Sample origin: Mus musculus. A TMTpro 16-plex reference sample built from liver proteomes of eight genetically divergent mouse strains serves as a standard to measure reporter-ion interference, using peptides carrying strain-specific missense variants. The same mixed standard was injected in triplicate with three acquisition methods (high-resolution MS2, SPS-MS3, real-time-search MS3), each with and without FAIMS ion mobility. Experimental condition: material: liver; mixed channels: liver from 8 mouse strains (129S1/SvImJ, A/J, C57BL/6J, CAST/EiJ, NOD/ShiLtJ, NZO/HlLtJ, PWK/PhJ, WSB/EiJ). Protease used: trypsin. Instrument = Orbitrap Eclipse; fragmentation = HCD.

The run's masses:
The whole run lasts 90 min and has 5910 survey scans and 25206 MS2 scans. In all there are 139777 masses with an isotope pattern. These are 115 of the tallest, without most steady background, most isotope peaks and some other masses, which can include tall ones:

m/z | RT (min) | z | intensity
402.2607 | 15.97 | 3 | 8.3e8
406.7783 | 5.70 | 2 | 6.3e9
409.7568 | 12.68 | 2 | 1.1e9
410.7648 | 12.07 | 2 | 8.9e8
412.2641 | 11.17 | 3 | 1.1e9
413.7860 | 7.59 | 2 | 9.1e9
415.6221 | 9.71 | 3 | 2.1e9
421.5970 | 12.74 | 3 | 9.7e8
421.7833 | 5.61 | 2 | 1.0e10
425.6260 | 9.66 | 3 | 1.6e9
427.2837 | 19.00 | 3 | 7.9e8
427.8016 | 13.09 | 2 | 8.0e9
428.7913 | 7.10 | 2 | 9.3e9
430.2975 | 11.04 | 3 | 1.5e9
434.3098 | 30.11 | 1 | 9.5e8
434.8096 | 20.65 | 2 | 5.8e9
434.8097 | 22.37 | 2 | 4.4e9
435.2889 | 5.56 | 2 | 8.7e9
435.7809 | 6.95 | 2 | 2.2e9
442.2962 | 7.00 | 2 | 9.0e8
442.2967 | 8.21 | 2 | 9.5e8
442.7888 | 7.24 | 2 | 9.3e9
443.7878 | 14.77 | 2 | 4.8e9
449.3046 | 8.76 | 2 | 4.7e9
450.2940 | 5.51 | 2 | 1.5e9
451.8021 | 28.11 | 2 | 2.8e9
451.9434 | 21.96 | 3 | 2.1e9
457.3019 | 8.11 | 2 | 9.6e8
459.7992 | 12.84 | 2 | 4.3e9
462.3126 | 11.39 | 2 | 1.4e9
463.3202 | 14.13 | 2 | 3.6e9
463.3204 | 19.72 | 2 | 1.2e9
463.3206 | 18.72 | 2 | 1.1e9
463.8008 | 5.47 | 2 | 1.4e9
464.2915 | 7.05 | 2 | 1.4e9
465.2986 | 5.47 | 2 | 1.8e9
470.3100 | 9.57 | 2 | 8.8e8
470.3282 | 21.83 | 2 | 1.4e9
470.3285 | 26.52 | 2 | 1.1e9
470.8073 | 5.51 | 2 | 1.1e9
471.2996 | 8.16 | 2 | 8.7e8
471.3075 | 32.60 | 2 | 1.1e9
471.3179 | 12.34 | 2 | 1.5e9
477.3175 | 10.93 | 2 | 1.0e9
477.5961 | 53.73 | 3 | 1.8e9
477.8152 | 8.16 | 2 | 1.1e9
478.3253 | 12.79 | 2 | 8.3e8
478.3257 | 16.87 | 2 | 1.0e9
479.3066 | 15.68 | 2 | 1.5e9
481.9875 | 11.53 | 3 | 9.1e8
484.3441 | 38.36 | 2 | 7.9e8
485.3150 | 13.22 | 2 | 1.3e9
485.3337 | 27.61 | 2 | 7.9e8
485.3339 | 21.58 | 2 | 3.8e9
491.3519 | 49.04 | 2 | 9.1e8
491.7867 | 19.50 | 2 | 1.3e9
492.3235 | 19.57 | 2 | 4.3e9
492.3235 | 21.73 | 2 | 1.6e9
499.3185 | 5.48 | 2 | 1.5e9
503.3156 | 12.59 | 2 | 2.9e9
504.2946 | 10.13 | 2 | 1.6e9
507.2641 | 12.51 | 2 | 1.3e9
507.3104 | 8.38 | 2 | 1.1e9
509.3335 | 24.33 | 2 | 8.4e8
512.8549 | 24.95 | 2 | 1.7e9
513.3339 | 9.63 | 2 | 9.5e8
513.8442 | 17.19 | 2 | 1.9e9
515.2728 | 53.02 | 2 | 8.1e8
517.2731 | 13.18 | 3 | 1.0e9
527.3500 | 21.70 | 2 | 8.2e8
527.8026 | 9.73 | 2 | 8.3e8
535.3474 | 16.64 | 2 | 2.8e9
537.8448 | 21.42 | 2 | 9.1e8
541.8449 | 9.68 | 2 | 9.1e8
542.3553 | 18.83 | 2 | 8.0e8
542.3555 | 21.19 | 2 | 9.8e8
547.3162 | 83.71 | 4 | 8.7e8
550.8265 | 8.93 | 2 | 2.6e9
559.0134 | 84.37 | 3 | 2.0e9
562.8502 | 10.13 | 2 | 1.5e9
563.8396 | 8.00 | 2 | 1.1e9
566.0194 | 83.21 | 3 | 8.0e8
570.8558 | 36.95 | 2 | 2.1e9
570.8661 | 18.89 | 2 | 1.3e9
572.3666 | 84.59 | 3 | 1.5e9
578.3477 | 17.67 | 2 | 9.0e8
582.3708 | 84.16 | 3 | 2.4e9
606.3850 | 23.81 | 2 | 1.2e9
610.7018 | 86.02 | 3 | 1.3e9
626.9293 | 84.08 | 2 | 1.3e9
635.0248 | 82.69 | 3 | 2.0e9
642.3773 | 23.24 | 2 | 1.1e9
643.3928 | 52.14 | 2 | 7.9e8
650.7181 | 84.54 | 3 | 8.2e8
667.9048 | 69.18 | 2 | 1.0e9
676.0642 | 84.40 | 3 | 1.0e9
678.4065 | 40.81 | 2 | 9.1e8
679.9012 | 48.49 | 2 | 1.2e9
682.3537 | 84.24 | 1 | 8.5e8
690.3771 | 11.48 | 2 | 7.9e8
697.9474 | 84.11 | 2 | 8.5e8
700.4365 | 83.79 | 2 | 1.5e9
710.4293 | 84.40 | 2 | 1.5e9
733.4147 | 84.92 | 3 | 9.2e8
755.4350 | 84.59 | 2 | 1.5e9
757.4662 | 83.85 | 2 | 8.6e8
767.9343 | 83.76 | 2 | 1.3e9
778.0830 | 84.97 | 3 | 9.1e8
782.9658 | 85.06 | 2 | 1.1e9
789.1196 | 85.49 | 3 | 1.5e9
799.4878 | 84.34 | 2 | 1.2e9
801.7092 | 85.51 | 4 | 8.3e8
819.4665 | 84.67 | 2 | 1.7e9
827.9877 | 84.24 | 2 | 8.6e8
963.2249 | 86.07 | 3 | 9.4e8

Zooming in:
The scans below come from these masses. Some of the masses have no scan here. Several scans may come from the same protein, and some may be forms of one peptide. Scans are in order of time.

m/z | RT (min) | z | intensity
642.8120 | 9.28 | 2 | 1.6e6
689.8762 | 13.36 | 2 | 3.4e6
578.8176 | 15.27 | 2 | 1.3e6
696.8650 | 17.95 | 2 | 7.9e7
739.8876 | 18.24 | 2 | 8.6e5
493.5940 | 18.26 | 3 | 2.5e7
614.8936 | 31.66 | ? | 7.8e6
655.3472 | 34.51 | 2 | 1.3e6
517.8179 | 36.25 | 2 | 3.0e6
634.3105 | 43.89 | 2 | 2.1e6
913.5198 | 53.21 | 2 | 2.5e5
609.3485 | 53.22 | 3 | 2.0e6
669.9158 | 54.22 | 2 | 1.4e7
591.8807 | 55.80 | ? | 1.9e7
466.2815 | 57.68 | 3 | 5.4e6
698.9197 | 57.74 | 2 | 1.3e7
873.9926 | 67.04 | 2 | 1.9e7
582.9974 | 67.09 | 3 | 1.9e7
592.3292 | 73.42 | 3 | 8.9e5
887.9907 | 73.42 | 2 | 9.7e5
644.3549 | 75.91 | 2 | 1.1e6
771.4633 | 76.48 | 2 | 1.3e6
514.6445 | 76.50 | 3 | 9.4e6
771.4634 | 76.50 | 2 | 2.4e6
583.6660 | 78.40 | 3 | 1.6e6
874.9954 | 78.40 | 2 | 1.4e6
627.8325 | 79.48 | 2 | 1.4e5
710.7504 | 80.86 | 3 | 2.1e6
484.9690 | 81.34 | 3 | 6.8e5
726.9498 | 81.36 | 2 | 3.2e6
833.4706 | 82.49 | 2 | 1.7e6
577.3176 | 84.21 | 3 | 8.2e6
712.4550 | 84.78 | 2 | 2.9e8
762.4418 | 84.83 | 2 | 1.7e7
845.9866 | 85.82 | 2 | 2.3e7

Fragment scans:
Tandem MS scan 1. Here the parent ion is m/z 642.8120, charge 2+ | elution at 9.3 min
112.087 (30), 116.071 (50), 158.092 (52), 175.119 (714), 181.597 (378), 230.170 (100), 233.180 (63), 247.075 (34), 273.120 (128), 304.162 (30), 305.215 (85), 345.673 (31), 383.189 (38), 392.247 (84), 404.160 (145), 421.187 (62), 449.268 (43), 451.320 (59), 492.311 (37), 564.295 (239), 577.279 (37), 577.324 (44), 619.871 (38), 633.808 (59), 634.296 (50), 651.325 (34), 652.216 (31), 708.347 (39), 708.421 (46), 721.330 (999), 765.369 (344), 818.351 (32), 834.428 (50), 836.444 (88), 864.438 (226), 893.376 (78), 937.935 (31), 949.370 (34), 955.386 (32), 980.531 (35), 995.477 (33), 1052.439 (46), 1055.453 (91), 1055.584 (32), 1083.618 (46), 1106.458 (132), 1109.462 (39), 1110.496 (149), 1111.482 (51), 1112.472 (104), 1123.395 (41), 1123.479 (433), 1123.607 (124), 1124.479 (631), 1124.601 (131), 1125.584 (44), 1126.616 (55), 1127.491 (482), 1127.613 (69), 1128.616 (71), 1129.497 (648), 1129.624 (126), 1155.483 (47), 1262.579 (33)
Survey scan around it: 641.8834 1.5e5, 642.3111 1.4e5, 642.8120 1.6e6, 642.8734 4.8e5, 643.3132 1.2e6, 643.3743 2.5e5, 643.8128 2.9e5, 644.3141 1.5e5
Ion assignments: 112.09 (immonium R-17) | 158.09 (y(1)-17) | 175.12 (y(1)) | 247.08 (int. MD) | 273.12 (y(2)-17) | 305.22 (intact tag) | 392.25 (b(1)) | 404.16 (y(3)-17) | 421.19 (y(3)) | 449.27 (b(2)) | 564.30 (b(3)) | 577.28 (y(5)) | 633.81 (precursor-18^2) | 634.30 (y(6)) | 651.33 (b(4)) | 708.35 (b(5)) | 721.33 (y(7)) | 765.37 (b(6)) | 818.35 (y(8)-18) | 836.44 (a(7)) | 864.44 (b(7)) | 893.38 (y(9)) | 995.48 (b(8)) | 1110.50 (b(9)) | 1111.48 (b(9) 13C)
Possible identities:
- (tmtpro)-SGDSGGVMDR [secure, 99%]

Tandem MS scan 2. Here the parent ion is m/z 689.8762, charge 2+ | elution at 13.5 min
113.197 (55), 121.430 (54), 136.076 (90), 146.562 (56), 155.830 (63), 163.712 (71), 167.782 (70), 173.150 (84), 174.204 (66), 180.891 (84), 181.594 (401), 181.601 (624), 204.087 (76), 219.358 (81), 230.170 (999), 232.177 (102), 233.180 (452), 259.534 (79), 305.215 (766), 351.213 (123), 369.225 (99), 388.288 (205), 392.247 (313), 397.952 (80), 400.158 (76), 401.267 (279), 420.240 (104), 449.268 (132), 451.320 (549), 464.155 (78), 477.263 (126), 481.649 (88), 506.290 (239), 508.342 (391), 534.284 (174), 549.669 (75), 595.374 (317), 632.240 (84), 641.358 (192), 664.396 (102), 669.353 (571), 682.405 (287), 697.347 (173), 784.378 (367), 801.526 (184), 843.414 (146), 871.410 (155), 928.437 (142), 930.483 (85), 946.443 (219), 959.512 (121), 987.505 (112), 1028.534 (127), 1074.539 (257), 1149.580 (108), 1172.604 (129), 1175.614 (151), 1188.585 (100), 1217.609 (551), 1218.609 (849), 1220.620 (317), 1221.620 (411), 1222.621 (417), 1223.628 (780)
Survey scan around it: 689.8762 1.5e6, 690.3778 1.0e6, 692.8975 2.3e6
Ion assignments: no ion series assigned
Possible identities: not identified

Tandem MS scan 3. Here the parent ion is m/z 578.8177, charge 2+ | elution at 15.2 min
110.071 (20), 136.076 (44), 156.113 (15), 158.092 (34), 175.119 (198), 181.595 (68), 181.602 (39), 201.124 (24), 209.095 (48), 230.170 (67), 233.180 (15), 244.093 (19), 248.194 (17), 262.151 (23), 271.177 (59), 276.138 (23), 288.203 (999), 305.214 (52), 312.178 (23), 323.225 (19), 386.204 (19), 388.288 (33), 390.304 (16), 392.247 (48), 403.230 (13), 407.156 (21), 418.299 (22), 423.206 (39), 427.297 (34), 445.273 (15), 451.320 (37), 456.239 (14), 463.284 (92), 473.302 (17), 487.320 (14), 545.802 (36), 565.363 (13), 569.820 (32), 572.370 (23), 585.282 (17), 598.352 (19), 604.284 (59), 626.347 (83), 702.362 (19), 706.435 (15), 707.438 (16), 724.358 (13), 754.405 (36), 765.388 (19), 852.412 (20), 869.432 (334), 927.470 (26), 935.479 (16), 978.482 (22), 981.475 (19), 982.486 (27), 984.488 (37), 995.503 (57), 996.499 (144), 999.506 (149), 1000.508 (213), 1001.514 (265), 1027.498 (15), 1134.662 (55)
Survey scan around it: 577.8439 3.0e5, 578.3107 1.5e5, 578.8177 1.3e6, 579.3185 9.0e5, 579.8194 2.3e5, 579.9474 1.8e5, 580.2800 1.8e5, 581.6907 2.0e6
Ion assignments: 136.08 (immonium Y) | 158.09 (y(1)-17) | 175.12 (y(1)) | 244.09 (int. QD) | 271.18 (y(2)-17) | 288.20 (y(2)) | 305.21 (intact tag) | 386.20 (y(3)-17) | 392.25 (b(1)) | 403.23 (y(3)) | 407.16 (int. YQD) | 445.27 (b(2)-18) | 463.28 (b(2)) | 598.35 (a(3)) | 626.35 (b(3)) | 754.41 (b(4)) | 765.39 (y(6)) | 852.41 (b(5)-17) | 869.43 (b(5))
Possible identities:
- (tmtpro)-SAYQDIR [secure, 99%]

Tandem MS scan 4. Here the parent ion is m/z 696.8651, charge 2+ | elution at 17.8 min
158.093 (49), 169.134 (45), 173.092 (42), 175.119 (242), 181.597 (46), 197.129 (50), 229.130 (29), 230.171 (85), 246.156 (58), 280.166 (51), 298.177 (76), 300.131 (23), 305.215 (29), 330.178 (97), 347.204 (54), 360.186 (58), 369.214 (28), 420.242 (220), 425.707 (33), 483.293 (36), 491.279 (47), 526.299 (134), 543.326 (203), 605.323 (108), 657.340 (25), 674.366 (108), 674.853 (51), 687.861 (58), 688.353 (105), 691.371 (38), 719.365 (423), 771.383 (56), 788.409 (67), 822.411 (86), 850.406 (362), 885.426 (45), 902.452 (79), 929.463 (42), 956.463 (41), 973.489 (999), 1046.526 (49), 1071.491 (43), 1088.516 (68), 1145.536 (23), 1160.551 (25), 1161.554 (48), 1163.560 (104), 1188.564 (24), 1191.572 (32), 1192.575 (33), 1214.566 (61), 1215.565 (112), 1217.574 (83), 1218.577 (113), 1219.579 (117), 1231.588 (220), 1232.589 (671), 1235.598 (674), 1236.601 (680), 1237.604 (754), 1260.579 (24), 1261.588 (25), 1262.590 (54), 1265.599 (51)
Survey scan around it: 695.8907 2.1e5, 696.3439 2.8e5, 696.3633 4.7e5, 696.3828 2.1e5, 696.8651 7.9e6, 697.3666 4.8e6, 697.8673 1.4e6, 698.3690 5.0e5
Ion assignments: 158.09 (y(1)-17) | 169.13 (int. PV-28) | 173.09 (int. TA) | 175.12 (y(1)) | 197.13 (int. PV) | 229.13 (y(2)-17) | 246.16 (y(2)) | 280.17 (int. PVT-18) | 298.18 (int. PVT) | 300.13 (int. ANN) | 305.22 (intact tag) | 330.18 (y(3)-17) | 347.20 (y(3)) | 369.21 (int. PVTA) | 420.24 (b(1)) | 491.28 (b(2)) | 526.30 (y(5)-17) | 543.33 (y(5)) | 605.32 (b(3)) | 657.34 (y(6)-17) | 674.37 (y(6)) | 687.86 (precursor-18^2) | 688.35 (precursor-17^2) | 691.37 (a(4)) | 719.37 (b(4)) | 771.38 (y(7)-17) | 788.41 (y(7)) | 822.41 (a(5)) | 850.41 (b(5)) | 885.43 (y(8)-17) | 902.45 (y(8)) | 956.46 (y(9)-17) | 973.49 (y(9)) | 1046.53 (b(7))
Possible identities:
- (tmtpro)-DANNMPVTAR [secure, 99%]

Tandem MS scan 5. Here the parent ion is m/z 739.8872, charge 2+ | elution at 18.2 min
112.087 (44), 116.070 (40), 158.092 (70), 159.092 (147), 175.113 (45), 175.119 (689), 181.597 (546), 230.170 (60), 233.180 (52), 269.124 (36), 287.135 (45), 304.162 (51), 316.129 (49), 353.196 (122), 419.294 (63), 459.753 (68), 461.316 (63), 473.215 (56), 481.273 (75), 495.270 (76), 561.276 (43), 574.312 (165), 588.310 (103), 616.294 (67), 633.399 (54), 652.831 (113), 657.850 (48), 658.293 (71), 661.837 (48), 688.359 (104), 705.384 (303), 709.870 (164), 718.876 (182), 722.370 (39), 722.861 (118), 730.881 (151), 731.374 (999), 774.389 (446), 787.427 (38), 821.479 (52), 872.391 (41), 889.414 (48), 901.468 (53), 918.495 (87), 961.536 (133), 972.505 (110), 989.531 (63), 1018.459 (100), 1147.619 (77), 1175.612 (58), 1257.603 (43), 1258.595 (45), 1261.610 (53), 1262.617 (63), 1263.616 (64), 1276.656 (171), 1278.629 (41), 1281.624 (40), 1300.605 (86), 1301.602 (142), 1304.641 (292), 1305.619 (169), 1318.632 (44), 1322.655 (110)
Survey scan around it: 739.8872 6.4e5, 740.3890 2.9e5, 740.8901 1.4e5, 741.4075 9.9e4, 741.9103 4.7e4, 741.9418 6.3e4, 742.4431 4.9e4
Ion assignments: 112.09 (immonium R-17) | 158.09 (y(1)-17) | 159.09 (immonium W) | 175.12 (y(1)) | 287.14 (y(2)-17) | 304.16 (y(2)) | 316.13 (int. WE) | 459.75 (b(5)^2) | 461.32 (b(1)) | 473.22 (y(3)-17) | 495.27 (b(6)^2) | 561.28 (y(4)) | 588.31 (b(7)^2) | 652.83 (b(8)^2) | 658.29 (y(5)-17) | 688.36 (b(3)-17) | 705.38 (b(3)) | 730.88 (precursor-18^2) | 731.37 (precursor-17^2) | 774.39 (y(6)) | 787.43 (b(4)-17) | 872.39 (y(7)-17) | 889.41 (y(7)) | 901.47 (b(5)-17) | 918.50 (b(5)) | 961.54 (a(6)) | 972.51 (b(6)-17) | 989.53 (b(6)) | 1018.46 (y(8)) | 1147.62 (a(7)) | 1175.61 (b(7))
Possible identities:
- (tmtpro)-REDVNAWER [secure, 99%]

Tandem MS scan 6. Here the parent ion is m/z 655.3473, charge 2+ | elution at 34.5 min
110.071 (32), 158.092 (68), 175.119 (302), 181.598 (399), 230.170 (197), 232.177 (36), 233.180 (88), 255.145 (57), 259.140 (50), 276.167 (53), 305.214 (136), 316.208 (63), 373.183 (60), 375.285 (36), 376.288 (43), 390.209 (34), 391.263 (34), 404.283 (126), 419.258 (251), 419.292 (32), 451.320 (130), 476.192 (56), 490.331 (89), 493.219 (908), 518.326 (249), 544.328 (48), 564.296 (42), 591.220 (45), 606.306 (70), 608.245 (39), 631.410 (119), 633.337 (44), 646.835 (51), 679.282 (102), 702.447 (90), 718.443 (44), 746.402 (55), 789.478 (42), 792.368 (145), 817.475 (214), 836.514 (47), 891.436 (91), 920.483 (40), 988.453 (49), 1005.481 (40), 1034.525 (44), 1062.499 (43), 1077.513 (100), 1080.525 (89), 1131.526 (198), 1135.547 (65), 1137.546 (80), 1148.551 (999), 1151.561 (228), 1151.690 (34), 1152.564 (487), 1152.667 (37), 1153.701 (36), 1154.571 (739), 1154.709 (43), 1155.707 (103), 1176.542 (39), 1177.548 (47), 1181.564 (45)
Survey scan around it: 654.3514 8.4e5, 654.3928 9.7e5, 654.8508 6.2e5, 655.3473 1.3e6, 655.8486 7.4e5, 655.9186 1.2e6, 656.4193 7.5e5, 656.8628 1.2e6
Ion assignments: 158.09 (y(1)-17) | 175.12 (y(1)) | 259.14 (y(2)-17) | 276.17 (y(2)) | 305.21 (intact tag) | 373.18 (y(3)-17) | 390.21 (y(3)) | 391.26 (a(1)) | 419.26 (b(1)) | 476.19 (y(4)-17) | 490.33 (a(2)) | 493.22 (y(4)) | 518.33 (b(2)) | 591.22 (y(5)-17) | 608.25 (y(5)) | 631.41 (b(3)) | 646.84 (precursor-17^2) | 679.28 (y(6)) | 702.45 (b(4)) | 789.48 (a(5)) | 792.37 (y(7)) | 817.48 (b(5)) | 891.44 (y(8)) | 920.48 (b(6)) | 1034.53 (b(7))
Possible identities:
- (tmtpro)-NVLADCNTR [secure, 99%]

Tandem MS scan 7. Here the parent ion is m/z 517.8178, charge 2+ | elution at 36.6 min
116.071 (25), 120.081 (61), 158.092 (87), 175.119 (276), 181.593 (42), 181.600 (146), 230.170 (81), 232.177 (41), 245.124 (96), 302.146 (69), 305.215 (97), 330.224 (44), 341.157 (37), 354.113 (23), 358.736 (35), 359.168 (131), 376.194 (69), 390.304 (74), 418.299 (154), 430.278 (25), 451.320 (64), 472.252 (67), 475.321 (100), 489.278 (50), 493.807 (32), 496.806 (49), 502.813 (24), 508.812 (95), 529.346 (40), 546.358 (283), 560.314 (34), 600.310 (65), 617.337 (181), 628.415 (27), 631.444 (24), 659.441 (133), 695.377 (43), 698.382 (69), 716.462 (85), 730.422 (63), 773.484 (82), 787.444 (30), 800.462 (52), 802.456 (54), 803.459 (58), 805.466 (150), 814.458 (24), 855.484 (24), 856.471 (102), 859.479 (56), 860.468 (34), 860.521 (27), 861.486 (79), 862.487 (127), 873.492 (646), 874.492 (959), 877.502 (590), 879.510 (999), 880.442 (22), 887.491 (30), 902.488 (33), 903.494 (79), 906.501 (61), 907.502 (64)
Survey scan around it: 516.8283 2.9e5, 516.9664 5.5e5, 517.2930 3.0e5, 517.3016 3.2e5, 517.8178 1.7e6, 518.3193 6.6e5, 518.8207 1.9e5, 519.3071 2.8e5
Ion assignments: 158.09 (y(1)-17) | 175.12 (y(1)) | 245.12 (y(2)-17) | 302.15 (y(3)-17) | 305.22 (intact tag) | 359.17 (y(4)-17) | 376.19 (y(4)) | 390.30 (a(1)) | 418.30 (b(1)) | 472.25 (y(5)-17) | 475.32 (b(2)) | 489.28 (y(5)) | 508.81 (precursor-18^2) | 546.36 (b(3)) | 560.31 (y(6)) | 600.31 (y(7)-17) | 617.34 (y(7)) | 631.44 (a(4)) | 659.44 (b(4)) | 716.46 (b(5)) | 773.48 (b(6)) | 860.52 (b(7))
Possible identities:
- (tmtpro)-LGALGGSR [probable, 95%]

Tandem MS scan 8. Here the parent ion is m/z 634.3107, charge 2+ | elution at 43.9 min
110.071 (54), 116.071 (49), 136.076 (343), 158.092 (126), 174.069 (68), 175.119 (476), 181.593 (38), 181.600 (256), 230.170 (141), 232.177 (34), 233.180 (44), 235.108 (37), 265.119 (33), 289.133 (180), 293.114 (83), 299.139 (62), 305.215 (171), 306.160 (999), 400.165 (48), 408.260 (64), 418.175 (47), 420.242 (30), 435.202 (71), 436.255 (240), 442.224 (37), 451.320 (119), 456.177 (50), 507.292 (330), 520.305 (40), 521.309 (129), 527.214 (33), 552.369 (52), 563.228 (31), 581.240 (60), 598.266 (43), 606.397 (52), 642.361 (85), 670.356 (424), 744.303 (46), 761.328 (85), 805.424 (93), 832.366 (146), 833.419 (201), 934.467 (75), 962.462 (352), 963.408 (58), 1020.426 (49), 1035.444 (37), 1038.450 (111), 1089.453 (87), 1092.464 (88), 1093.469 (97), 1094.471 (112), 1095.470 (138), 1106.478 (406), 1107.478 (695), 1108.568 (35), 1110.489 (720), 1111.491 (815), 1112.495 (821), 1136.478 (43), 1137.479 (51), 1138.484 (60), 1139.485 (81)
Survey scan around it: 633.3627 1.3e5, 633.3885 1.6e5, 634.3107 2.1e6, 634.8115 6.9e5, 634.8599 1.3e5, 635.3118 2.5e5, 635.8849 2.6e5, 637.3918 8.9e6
Ion assignments: 136.08 (immonium Y) | 158.09 (y(1)-17) | 175.12 (y(1)) | 235.11 (int. AY) | 265.12 (int. YE-28) | 289.13 (y(2)-17) | 293.11 (int. YE) | 305.22 (intact tag) | 306.16 (y(2)) | 408.26 (a(1)) | 418.18 (y(3)-17) | 435.20 (y(3)) | 436.26 (b(1)) | 456.18 (int. YYE) | 507.29 (b(2)) | 527.21 (int. AYYE) | 581.24 (y(4)-17) | 598.27 (y(4)) | 642.36 (a(3)) | 670.36 (b(3)) | 744.30 (y(5)-17) | 761.33 (y(5)) | 805.42 (a(4)) | 832.37 (y(6)) | 833.42 (b(4)) | 934.47 (a(5)) | 962.46 (b(5))
Possible identities:
- (tmtpro)-MAYYEMR [secure, 99%]

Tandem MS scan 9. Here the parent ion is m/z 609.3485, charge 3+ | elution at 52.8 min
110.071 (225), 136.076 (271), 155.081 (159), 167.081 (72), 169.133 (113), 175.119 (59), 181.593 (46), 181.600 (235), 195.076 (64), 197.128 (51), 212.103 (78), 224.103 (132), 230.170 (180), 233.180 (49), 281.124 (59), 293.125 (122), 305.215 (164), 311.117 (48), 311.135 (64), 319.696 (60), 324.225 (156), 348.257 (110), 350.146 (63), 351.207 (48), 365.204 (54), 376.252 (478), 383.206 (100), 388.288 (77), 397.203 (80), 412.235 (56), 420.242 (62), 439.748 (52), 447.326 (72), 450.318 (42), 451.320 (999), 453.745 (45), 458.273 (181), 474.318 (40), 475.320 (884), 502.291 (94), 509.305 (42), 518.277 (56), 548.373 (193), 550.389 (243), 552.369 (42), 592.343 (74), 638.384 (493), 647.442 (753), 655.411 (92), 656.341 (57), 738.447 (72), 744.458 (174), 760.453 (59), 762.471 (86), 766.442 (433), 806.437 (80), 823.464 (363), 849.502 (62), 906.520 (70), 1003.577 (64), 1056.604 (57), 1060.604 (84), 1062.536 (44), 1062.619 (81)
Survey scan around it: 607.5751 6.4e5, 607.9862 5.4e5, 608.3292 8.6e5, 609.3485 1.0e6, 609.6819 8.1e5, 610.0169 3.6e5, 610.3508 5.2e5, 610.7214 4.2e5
Ion assignments: 136.08 (immonium Y) | 155.08 (int. GP) | 169.13 (int. PV-28) | 197.13 (int. PV) | 212.10 (int. GPG) | 305.22 (intact tag) | 324.23 (y(3)^2) | 348.26 (a(1)) | 376.25 (b(1)) | 447.33 (a(2)) | 451.32 (y(1)) | 475.32 (b(2)) | 502.29 (y(7)^2) | 550.39 (y(2)) | 638.38 (b(3)) | 647.44 (y(3)) | 738.45 (a(4)) | 744.46 (y(4)-18) | 762.47 (y(4)) | 766.44 (b(4)) | 806.44 (b(5)-17) | 823.46 (b(5)) | 849.50 (y(5)) | 906.52 (y(6)) | 1003.58 (y(7)) | 1060.60 (y(8))
Possible identities:
- (tmtpro)-AVYQGPGSS(fo)PVK(tmtpro) [probable, 85%]
- other [outside chance, 15%]

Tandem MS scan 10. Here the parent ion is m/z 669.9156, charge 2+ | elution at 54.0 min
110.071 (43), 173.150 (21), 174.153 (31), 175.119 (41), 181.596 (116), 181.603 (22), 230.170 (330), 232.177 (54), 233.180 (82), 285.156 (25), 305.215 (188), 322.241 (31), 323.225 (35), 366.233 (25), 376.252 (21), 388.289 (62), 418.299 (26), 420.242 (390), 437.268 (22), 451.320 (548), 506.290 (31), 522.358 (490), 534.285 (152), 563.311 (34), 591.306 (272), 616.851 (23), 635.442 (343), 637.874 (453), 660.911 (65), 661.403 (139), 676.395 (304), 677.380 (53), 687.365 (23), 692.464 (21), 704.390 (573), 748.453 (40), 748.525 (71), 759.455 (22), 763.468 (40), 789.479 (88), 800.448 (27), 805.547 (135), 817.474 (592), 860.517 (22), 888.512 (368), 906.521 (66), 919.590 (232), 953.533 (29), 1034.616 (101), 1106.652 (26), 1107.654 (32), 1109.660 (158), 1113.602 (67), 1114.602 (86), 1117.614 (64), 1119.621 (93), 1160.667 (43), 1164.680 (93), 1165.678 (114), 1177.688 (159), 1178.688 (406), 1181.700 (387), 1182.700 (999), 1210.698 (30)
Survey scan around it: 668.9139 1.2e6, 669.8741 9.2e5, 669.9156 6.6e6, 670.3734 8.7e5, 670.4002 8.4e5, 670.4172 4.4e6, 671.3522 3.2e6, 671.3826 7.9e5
Ion assignments: 285.16 (int. NGL) | 305.22 (intact tag) | 420.24 (b(1)) | 451.32 (y(1)) | 506.29 (a(2)) | 522.36 (y(2)) | 534.29 (b(2)) | 563.31 (a(3)) | 591.31 (b(3)) | 635.44 (y(3)) | 660.91 (precursor-18^2) | 661.40 (precursor-17^2) | 676.40 (a(4)) | 687.37 (b(4)-17) | 704.39 (b(4)) | 748.53 (y(4)) | 789.48 (a(5)) | 800.45 (b(5)-17) | 805.55 (y(5)) | 817.47 (b(5)) | 860.52 (a(6)) | 888.51 (b(6)) | 919.59 (y(6))
Possible identities:
- (tmtpro)-DNGLLAK(tmtpro) [probable, 90%]

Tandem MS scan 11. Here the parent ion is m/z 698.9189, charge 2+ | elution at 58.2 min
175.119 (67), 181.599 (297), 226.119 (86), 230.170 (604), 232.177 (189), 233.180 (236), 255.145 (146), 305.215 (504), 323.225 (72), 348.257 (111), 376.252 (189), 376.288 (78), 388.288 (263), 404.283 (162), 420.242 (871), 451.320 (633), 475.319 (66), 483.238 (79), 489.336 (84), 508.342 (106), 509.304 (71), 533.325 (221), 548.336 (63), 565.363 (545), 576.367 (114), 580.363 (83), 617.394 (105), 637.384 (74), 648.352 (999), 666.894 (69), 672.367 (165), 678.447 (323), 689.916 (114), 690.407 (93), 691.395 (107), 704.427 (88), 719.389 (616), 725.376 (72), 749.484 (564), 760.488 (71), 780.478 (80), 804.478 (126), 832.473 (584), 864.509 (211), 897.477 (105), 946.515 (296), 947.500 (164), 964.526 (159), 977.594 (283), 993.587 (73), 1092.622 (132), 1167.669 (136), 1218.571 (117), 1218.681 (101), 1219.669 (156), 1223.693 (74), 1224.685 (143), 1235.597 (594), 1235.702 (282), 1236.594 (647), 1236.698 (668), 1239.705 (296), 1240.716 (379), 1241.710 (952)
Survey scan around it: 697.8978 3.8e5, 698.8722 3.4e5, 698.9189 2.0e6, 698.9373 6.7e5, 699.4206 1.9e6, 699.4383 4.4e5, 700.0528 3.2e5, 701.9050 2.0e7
Ion assignments: 305.22 (intact tag) | 420.24 (b(1)) | 451.32 (y(1)) | 533.33 (b(2)) | 548.34 (y(2)-17) | 565.36 (y(2)) | 648.35 (b(3)) | 678.45 (y(3)) | 689.92 (precursor-18^2) | 690.41 (precursor-17^2) | 691.40 (a(4)) | 719.39 (b(4)) | 749.48 (y(4)) | 804.48 (a(5)) | 832.47 (b(5)) | 864.51 (y(5)) | 946.52 (b(6)) | 977.59 (y(6))
Possible identities:
- (tmtpro)-DIDALNK(tmtpro) [secure, 99%]

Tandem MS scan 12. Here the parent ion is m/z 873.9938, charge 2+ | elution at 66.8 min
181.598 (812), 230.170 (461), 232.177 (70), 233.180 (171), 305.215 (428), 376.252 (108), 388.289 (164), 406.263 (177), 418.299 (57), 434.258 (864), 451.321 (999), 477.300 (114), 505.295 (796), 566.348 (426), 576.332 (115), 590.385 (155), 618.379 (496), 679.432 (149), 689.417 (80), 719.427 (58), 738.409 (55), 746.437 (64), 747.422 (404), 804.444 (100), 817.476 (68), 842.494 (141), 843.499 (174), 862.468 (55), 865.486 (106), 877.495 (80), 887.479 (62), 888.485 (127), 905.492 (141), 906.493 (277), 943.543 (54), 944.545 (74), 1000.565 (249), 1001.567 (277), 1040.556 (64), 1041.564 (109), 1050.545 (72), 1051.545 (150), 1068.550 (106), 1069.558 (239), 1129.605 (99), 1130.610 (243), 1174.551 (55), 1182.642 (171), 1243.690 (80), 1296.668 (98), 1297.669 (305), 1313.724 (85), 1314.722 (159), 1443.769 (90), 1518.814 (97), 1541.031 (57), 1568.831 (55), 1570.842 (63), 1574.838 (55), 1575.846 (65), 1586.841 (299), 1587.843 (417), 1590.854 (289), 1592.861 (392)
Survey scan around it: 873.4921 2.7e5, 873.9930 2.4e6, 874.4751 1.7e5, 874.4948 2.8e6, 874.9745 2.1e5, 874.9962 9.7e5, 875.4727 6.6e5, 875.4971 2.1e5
Ion assignments: 305.22 (intact tag) | 406.26 (a(1)) | 434.26 (b(1)) | 451.32 (y(1)) | 477.30 (a(2)) | 505.30 (b(2)) | 566.35 (y(2)) | 590.39 (a(3)) | 618.38 (b(3)) | 679.43 (y(3)) | 719.43 (a(4)) | 747.42 (b(4)) | 804.44 (b(5)) | 842.49 (y(4)) | 865.49 (precursor-17^2) | 877.50 (a(6)) | 887.48 (b(6)-18) | 905.49 (b(6)) | 943.54 (y(5)) | 1000.57 (y(6)) | 1001.57 (y(6) 13C) | 1040.56 (a(7)) | 1050.55 (b(7)-18) | 1068.55 (b(7)) | 1129.61 (y(7)) | 1296.67 (b(9)) | 1313.72 (y(9))
Possible identities:
- (tmtpro)-EAIEGTYIDK(tmtpro) [secure, 99%]

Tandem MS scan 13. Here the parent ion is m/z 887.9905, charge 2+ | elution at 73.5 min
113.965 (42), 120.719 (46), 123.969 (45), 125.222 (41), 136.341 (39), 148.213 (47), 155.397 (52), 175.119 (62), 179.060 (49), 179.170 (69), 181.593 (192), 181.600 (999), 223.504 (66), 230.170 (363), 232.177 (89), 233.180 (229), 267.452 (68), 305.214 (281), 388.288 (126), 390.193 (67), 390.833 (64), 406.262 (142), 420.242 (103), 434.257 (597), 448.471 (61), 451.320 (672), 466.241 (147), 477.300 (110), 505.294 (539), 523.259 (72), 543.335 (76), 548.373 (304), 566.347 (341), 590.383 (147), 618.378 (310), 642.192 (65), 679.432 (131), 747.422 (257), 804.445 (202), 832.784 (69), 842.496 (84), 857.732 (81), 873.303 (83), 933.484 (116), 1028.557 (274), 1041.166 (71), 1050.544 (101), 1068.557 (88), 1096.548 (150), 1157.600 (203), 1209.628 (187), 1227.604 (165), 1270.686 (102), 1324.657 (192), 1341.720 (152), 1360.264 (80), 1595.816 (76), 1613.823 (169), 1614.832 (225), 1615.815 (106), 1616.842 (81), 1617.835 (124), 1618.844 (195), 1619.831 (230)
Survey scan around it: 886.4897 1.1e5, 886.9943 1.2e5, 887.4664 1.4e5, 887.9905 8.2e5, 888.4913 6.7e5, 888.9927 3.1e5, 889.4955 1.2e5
Against scan 12, this peptide measures about 27.99 Da heavier. Shared peaks include scan 12's b(2), b(3), b(4), b(5), y(1), y(2), y(3) and y(4). Moved by the same mass: that scan's b(6) to 933.48, b(7) to 1096.55, b(9) to 1324.66, y(6) to 1028.56, y(7) to 1157.60.
Ion assignments: 305.21 (intact tag) | 406.26 (a(1)) | 434.26 (b(1)) | 451.32 (y(1)) | 477.30 (a(2)) | 505.29 (b(2)) | 566.35 (y(2)) | 590.38 (a(3)) | 618.38 (b(3)) | 679.43 (y(3)) | 747.42 (b(4)) | 804.45 (b(5)) | 842.50 (y(4)) | 933.48 (b(6)) | 1028.56 (y(6)) | 1068.56 (a(7)) | 1096.55 (b(7)) | 1157.60 (y(7)) | 1209.63 (b(8)) | 1270.69 (y(8)) | 1324.66 (b(9)) | 1341.72 (y(9))
Possible identities:
- (tmtpro)-EAIEGT(fo)YIDK(tmtpro) [probable, 90%]

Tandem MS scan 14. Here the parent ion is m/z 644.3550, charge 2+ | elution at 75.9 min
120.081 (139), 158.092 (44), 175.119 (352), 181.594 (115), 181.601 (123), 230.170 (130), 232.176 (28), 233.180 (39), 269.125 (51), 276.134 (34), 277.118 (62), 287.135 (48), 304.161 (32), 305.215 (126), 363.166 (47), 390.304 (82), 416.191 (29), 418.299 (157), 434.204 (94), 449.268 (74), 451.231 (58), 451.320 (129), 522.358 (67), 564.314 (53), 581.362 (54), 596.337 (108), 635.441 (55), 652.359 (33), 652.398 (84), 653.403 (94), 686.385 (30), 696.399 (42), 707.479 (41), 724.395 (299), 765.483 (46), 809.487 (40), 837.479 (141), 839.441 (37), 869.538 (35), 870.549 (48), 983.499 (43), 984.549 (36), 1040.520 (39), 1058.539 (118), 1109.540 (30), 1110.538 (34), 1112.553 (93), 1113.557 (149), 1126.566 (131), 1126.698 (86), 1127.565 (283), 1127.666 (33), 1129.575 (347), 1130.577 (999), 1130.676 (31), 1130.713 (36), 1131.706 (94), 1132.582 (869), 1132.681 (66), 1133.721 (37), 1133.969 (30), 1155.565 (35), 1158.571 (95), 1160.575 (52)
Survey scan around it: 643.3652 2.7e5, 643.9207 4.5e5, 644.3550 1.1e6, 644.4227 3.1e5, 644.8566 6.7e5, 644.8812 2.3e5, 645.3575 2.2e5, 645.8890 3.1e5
Ion assignments: 120.08 (immonium F) | 158.09 (y(1)-17) | 175.12 (y(1)) | 287.14 (y(2)-17) | 304.16 (y(2)) | 305.22 (intact tag) | 363.17 (int. SFQ) | 434.20 (y(3)-17) | 449.27 (b(2)) | 451.23 (y(3)) | 564.31 (y(4)) | 596.34 (b(3)) | 696.40 (a(4)) | 724.40 (b(4)) | 809.49 (a(5)) | 837.48 (b(5)) | 839.44 (y(6)) | 984.55 (b(6))
Possible identities:
- (tmtpro)-GSFQIFER [secure, 99%]

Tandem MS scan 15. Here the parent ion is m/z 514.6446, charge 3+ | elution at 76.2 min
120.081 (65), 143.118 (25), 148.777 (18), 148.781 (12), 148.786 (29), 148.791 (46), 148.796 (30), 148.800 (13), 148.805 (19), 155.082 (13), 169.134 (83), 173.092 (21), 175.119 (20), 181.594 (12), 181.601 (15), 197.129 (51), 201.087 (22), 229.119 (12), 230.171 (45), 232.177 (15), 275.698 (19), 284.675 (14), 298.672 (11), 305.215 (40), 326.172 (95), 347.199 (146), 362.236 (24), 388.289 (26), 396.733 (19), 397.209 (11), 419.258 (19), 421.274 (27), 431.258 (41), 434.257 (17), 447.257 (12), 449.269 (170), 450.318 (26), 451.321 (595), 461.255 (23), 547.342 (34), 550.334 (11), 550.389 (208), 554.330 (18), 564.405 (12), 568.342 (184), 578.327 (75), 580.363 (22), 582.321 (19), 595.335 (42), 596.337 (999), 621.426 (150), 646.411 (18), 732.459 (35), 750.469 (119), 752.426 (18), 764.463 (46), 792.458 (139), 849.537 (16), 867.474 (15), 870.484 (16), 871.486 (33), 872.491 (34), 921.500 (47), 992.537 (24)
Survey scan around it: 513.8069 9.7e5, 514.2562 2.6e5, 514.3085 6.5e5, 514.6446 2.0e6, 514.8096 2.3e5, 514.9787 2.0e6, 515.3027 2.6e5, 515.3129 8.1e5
Ion assignments: 120.08 (immonium F) | 169.13 (int. PV-28) | 173.09 (int. EA-28) | 197.13 (int. PV) | 201.09 (int. EA) | 229.12 (int. VE) | 275.70 (y(2)^2) | 305.22 (intact tag) | 326.17 (int. PVE) | 362.24 (b(1)) | 397.21 (int. PVEA) | 421.27 (a(2)) | 431.26 (b(2)-18) | 449.27 (b(2)) | 451.32 (y(1)) | 550.39 (y(2)) | 568.34 (a(3)) | 578.33 (b(3)-18) | 596.34 (b(3)) | 621.43 (y(3)) | 732.46 (y(4)-18) | 750.47 (y(4)) | 764.46 (a(5)) | 792.46 (b(5)) | 849.54 (y(5)) | 921.50 (b(6)) | 992.54 (b(7))
Possible identities:
- (tmtpro)-GSFPVEAVK(tmtpro) [secure, 99%]

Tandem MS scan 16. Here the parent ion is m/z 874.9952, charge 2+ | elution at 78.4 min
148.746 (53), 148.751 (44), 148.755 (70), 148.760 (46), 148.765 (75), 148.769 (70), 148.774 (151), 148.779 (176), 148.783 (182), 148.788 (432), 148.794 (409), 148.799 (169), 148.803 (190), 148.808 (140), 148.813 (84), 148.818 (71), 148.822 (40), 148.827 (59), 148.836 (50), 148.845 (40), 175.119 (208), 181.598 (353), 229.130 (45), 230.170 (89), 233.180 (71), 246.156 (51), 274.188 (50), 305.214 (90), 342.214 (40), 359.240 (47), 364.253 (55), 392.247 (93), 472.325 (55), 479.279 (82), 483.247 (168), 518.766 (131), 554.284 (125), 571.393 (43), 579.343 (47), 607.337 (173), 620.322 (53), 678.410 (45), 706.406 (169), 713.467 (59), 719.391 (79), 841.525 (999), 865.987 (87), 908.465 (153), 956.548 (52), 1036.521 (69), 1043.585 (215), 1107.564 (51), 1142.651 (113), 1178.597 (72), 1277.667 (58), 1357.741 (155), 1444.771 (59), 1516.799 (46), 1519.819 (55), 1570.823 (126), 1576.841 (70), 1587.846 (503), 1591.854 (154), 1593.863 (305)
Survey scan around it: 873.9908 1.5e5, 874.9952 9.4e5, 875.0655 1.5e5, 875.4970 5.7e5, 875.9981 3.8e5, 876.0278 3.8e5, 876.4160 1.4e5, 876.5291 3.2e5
Ion assignments: 175.12 (y(1)) | 229.13 (y(2)-17) | 246.16 (y(2)) | 305.21 (intact tag) | 342.21 (y(3)-17) | 359.24 (y(3)) | 364.25 (a(1)) | 392.25 (b(1)) | 472.33 (y(4)) | 479.28 (b(2)) | 571.39 (y(5)) | 579.34 (a(3)) | 607.34 (b(3)) | 678.41 (a(4)) | 706.41 (b(4)) | 713.47 (y(7)) | 841.53 (y(9)) | 865.99 (precursor-18^2) | 908.47 (b(6)) | 956.55 (y(10)) | 1036.52 (b(8)) | 1043.59 (y(11)) | 1107.56 (b(9)) | 1142.65 (y(12)) | 1178.60 (b(10)) | 1277.67 (b(11)) | 1357.74 (y(14))
Possible identities:
- (tmtpro)-SSQVSDGAAAVLLAR [secure, 99%]

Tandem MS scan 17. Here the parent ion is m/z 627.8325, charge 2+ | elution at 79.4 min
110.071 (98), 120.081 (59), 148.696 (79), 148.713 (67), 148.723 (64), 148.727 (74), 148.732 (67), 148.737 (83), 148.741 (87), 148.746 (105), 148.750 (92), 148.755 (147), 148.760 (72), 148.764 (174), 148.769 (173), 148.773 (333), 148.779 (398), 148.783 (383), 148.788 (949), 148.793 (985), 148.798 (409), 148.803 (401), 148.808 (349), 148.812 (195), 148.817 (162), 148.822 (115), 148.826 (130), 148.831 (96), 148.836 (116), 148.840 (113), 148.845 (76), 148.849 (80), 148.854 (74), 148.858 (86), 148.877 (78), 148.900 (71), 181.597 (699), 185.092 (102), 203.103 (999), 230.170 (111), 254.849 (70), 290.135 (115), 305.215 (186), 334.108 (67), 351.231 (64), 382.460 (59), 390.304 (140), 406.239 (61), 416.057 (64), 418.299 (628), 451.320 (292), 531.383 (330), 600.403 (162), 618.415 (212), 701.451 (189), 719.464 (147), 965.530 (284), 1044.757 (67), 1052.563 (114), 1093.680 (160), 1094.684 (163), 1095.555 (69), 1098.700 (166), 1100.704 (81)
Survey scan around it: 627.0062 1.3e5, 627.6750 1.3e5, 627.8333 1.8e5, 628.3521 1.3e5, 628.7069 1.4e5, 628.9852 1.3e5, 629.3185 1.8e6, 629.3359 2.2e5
Ion assignments: 185.09 (y(2)-18) | 203.10 (y(2)) | 290.14 (y(3)) | 305.22 (intact tag) | 334.11 (int. MDS) | 390.30 (a(1)) | 418.30 (b(1)) | 531.38 (b(2)) | 600.40 (b(3)-18) | 618.42 (b(3)) | 701.45 (b(4)-18) | 719.46 (b(4)) | 965.53 (b(6)) | 1052.56 (b(7))
Possible identities:
- (tmtpro)-ILSTMDSPS [secure, 99%]

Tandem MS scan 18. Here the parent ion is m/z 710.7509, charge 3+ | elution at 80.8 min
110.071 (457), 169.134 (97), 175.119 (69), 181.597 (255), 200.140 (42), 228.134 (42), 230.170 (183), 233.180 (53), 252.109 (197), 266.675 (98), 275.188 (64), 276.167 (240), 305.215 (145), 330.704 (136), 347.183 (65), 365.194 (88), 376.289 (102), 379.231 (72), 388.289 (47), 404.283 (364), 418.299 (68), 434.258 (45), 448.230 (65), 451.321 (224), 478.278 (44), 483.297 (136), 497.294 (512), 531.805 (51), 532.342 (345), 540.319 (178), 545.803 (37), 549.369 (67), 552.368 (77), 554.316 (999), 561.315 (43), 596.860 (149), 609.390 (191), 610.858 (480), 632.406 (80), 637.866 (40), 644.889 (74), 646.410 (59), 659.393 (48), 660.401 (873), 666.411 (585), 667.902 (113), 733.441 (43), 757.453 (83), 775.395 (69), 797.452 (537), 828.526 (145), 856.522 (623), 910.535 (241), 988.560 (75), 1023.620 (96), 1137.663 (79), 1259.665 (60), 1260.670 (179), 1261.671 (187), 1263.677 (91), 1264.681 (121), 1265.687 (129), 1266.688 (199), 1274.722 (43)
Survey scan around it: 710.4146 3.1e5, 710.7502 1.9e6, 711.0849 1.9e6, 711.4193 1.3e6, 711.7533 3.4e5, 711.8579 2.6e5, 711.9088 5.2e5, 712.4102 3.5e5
Ion assignments: 110.07 (immonium H) | 200.14 (int. NL-28) | 228.13 (int. NL) | 252.11 (int. HN) | 305.22 (intact tag) | 365.19 (int. HNL) | 376.29 (a(1)) | 404.28 (b(1)) | 448.23 (int. PVHN) | 451.32 (y(1)) | 478.28 (int. HNLL) | 497.29 (b(6)^2) | 532.34 (b(2)) | 545.80 (b(7)-17^2) | 552.37 (y(2)) | 554.32 (b(7)^2) | 561.32 (int. PVHNL) | 609.39 (y(3)) | 610.86 (b(8)^2) | 632.41 (a(3)) | 637.87 (y(9)^2) | 660.40 (b(3)) | 666.41 (y(4)) | 757.45 (b(4)) | 797.45 (y(5)) | 828.53 (a(5)) | 856.52 (b(5)) | 910.54 (y(6)) | 1023.62 (y(7)) | 1137.66 (y(8)) | 1274.72 (y(9))
Possible identities:
- (tmtpro)-VQQPVHNLLMGGTK(tmtpro) [secure, 99%]

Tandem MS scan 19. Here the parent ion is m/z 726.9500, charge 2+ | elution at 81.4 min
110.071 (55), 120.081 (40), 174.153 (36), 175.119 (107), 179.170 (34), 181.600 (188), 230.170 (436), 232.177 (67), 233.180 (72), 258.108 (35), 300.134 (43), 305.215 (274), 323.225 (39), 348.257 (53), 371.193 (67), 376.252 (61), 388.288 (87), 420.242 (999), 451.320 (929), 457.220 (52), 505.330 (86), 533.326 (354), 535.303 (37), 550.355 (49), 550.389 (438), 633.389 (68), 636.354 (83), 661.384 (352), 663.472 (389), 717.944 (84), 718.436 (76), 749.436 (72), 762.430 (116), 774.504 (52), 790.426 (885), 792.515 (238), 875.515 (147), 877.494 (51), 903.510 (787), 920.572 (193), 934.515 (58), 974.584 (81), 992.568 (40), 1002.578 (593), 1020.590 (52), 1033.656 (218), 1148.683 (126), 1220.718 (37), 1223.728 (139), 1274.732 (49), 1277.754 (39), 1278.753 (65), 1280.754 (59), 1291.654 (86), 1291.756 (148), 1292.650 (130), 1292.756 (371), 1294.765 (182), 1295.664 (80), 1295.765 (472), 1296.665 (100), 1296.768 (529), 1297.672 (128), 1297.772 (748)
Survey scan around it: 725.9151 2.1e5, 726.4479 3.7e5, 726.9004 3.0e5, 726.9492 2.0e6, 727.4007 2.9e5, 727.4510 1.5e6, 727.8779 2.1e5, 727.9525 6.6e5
Ion assignments: 258.11 (int. QE) | 305.22 (intact tag) | 371.19 (int. IQE) | 420.24 (b(1)) | 451.32 (y(1)) | 505.33 (a(2)) | 533.33 (b(2)) | 550.39 (y(2)) | 633.39 (a(3)) | 661.38 (b(3)) | 663.47 (y(3)) | 717.94 (precursor-18^2) | 718.44 (precursor-17^2) | 762.43 (a(4)) | 774.50 (y(4)-18) | 790.43 (b(4)) | 792.52 (y(4)) | 875.52 (a(5)) | 903.51 (b(5)) | 920.57 (y(5)) | 974.58 (a(6)) | 1002.58 (b(6)) | 1033.66 (y(6))
Possible identities:
- (tmtpro)-DIQELVK(tmtpro) [secure, 99%]

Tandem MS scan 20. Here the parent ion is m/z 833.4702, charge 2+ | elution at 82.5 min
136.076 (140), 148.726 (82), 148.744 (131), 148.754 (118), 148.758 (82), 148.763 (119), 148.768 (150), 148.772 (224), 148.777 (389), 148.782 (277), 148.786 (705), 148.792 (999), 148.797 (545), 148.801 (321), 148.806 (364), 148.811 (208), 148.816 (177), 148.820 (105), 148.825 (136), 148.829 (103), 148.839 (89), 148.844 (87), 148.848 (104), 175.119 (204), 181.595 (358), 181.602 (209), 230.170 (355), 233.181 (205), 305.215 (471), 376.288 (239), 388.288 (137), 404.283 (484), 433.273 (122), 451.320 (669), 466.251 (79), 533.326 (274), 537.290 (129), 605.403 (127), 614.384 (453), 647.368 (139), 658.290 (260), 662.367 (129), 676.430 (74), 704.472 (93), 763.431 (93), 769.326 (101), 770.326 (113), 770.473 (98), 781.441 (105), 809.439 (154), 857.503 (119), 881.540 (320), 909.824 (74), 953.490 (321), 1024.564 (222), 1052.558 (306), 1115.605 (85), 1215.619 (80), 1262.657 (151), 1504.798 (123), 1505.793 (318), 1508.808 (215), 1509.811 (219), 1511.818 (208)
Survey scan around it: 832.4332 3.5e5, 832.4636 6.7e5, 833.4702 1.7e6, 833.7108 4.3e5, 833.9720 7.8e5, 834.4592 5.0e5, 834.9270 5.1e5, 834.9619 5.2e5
Ion assignments: 136.08 (immonium Y) | 305.22 (intact tag) | 376.29 (a(1)) | 404.28 (b(1)) | 451.32 (y(1)) | 533.33 (b(2)) | 614.38 (y(2)) | 662.37 (b(3)) | 770.47 (y(4)) | 781.44 (a(4)) | 809.44 (b(4)) | 857.50 (y(5)) | 953.49 (b(6)) | 1024.56 (a(7)) | 1052.56 (b(7)) | 1115.61 (y(7)-18) | 1215.62 (b(8)) | 1262.66 (y(8))
Possible identities:
- (tmtpro)-VET(fo)FSGVYK(tmtpro) [probable, 90%]

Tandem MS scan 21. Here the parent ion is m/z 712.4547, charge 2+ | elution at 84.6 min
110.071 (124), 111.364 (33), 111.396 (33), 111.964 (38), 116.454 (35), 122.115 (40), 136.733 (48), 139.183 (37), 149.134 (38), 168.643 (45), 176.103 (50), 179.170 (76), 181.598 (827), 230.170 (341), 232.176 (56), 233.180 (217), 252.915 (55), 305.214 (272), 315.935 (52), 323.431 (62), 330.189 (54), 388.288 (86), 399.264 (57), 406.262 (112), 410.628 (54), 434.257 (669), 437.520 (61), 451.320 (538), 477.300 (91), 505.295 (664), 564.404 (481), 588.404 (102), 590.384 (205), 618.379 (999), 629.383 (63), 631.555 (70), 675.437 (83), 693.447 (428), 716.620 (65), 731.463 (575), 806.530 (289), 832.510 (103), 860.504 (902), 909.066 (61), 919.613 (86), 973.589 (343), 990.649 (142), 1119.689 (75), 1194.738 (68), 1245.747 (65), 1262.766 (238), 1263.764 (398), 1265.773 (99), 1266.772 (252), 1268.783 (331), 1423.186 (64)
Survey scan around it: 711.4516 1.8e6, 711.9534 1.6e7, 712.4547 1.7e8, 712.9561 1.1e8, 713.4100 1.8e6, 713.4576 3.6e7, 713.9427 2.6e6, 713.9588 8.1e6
Ion assignments: 305.21 (intact tag) | 406.26 (a(1)) | 434.26 (b(1)) | 451.32 (y(1)) | 477.30 (a(2)) | 505.30 (b(2)) | 564.40 (y(2)) | 590.38 (a(3)) | 618.38 (b(3)) | 675.44 (y(3)-18) | 693.45 (y(3)) | 731.46 (b(4)) | 806.53 (y(4)) | 832.51 (a(5)) | 860.50 (b(5)) | 919.61 (y(5)) | 973.59 (b(6)) | 990.65 (y(6))
Possible identities:
- (tmtpro)-EALLELK(tmtpro) [secure, 98%]

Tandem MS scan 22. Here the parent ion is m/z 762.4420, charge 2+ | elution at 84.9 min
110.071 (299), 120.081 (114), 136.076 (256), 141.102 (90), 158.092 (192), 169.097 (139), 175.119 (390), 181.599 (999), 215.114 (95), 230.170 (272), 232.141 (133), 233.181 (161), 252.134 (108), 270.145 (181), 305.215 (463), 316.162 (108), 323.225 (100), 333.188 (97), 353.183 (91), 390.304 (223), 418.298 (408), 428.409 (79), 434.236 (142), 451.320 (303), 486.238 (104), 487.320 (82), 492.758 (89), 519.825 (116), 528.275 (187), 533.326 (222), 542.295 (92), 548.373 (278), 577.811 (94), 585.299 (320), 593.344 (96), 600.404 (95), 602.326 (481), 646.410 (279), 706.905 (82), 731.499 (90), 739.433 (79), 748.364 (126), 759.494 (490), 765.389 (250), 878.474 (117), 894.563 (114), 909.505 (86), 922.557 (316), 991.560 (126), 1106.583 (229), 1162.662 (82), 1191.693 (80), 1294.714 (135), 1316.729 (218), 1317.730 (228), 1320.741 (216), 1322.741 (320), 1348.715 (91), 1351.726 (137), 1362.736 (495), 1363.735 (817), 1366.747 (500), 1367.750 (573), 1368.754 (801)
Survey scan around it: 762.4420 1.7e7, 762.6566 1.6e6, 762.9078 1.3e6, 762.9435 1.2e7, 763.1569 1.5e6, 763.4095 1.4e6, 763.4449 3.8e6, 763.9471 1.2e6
Ion assignments: 136.08 (immonium Y) | 158.09 (y(1)-17) | 175.12 (y(1)) | 215.11 (y(2)-17) | 232.14 (y(2)) | 252.13 (int. PAT-18) | 270.15 (int. PAT) | 305.22 (intact tag) | 316.16 (y(3)-17) | 333.19 (y(3)) | 390.30 (a(1)) | 418.30 (b(1)) | 434.24 (y(4)) | 533.33 (b(2)) | 585.30 (y(6)-17) | 602.33 (y(6)) | 646.41 (b(3)) | 731.50 (a(4)) | 748.36 (y(7)-17) | 759.49 (b(4)) | 765.39 (y(7)) | 878.47 (y(8)) | 894.56 (a(5)) | 922.56 (b(5)) | 991.56 (y(9)) | 1106.58 (y(10)) | 1191.69 (b(8))
Possible identities:
- (tmtpro)-LS(fo)ILYPATTGR [probable, 90%]

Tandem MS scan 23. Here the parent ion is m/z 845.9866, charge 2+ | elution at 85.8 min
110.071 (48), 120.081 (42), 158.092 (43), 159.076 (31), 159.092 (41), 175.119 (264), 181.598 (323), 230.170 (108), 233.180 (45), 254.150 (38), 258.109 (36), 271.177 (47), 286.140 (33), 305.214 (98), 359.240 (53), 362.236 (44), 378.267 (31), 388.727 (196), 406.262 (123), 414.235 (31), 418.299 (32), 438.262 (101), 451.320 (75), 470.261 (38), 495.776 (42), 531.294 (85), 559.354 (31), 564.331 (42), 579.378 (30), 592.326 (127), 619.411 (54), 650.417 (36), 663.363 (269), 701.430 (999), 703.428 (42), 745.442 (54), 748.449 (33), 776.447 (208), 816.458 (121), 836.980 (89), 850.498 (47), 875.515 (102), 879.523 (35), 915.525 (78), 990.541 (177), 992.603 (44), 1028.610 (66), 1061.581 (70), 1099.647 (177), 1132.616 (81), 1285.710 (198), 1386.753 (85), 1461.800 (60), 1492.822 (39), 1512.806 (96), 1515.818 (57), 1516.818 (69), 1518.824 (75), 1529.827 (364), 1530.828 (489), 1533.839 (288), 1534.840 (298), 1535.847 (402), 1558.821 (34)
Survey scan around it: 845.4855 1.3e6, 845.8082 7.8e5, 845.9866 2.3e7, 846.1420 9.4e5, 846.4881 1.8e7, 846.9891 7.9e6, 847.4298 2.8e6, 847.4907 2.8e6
Ion assignments: 158.09 (y(1)-17) | 159.08 (int. SA) | 175.12 (y(1)) | 258.11 (int. GEA) | 271.18 (y(2)-17) | 286.14 (int. VDA) | 305.21 (intact tag) | 359.24 (y(3)) | 378.27 (a(1)) | 406.26 (b(1)) | 559.35 (y(5)) | 564.33 (a(3)) | 592.33 (b(3)) | 663.36 (b(4)) | 701.43 (y(7)) | 748.45 (a(5)) | 776.45 (b(5)) | 816.46 (y(8)) | 836.98 (precursor-18^2) | 875.52 (b(6)) | 915.53 (y(9)) | 990.54 (b(7)) | 1028.61 (y(10)) | 1061.58 (b(8)) | 1099.65 (y(11)) | 1132.62 (b(9)) | 1285.71 (y(13))
Possible identities:
- (tmtpro)-TGEAIVDAALSALR [secure, 99%]

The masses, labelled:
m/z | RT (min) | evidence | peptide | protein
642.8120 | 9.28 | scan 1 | (tmtpro)-SGDSGGVMDR | Pex6
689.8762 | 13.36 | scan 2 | unknown | -
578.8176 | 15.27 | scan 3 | (tmtpro)-SAYQDIR | Cd1d1 (or a close relative)
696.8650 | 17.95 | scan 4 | (tmtpro)-DANNMPVTAR | a variant or close relative of Prdx6
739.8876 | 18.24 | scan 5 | (tmtpro)-REDVNAWER | Aass
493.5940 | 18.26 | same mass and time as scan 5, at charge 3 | (tmtpro)-REDVNAWER | Aass
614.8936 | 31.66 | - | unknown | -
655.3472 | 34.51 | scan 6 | (tmtpro)-NVLADCNTR | Slco1a1
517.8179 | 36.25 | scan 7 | (tmtpro)-LGALGGSR | Rmdn3
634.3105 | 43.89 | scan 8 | (tmtpro)-MAYYEMR | Cmas
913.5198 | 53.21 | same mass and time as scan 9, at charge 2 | (tmtpro)-AVYQGPGSS(fo)PVK(tmtpro) | Comt
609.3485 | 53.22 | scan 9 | (tmtpro)-AVYQGPGSS(fo)PVK(tmtpro) | Comt
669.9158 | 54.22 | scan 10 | (tmtpro)-DNGLLAK(tmtpro) | -
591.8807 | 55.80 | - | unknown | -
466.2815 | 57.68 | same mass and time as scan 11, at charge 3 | (tmtpro)-DIDALNK(tmtpro) | Akr1d1
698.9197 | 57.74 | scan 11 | (tmtpro)-DIDALNK(tmtpro) | Akr1d1
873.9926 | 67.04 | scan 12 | (tmtpro)-EAIEGTYIDK(tmtpro) | Rps11
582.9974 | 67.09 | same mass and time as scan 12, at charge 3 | (tmtpro)-EAIEGTYIDK(tmtpro) | Rps11
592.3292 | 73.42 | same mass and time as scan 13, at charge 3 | (tmtpro)-EAIEGT(fo)YIDK(tmtpro) | Rps11
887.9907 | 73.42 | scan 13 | (tmtpro)-EAIEGT(fo)YIDK(tmtpro) | Rps11
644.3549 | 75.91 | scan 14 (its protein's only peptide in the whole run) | (tmtpro)-GSFQIFER | Cyp2c55 (rests on one peptide)
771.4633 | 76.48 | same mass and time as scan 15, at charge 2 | (tmtpro)-GSFPVEAVK(tmtpro) | Pklr
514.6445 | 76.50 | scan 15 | (tmtpro)-GSFPVEAVK(tmtpro) | Pklr
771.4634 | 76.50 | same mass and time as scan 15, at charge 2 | (tmtpro)-GSFPVEAVK(tmtpro) | Pklr
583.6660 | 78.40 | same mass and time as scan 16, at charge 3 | (tmtpro)-SSQVSDGAAAVLLAR | Acaa1a (or a close relative)
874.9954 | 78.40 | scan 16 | (tmtpro)-SSQVSDGAAAVLLAR | Acaa1a (or a close relative)
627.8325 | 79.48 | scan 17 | (tmtpro)-ILSTMDSPS | Acaca
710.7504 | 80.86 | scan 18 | (tmtpro)-VQQPVHNLLMGGTK(tmtpro) | Comt
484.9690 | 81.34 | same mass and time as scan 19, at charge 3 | (tmtpro)-DIQELVK(tmtpro) | Cd1d1 (or a close relative)
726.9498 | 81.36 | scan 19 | (tmtpro)-DIQELVK(tmtpro) | Cd1d1 (or a close relative)
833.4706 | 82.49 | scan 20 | (tmtpro)-VET(fo)FSGVYK(tmtpro) | Rps7
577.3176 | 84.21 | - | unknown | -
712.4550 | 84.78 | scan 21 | (tmtpro)-EALLELK(tmtpro) | Gulo
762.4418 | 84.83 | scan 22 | (tmtpro)-LS(fo)ILYPATTGR | Prdx6
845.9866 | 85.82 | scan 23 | (tmtpro)-TGEAIVDAALSALR | Pdia6

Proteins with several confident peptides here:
- Scans 3 and 19: 2 peptides of Antigen-presenting glycoprotein CD1d1 (Cd1d1, P11609). These scans cover residues 98-104 and 330-336 of its 336 residues. Each could also come from a close relative.
- Scans 4 and 22: 2 peptides of Peroxiredoxin-6 (Prdx6, O08709) or of its close relatives.
- Scans 9 and 18: 2 peptides of Catechol O-methyltransferase (Comt, O88587). These scans cover residues 35-48 and 253-264 of its 265 residues.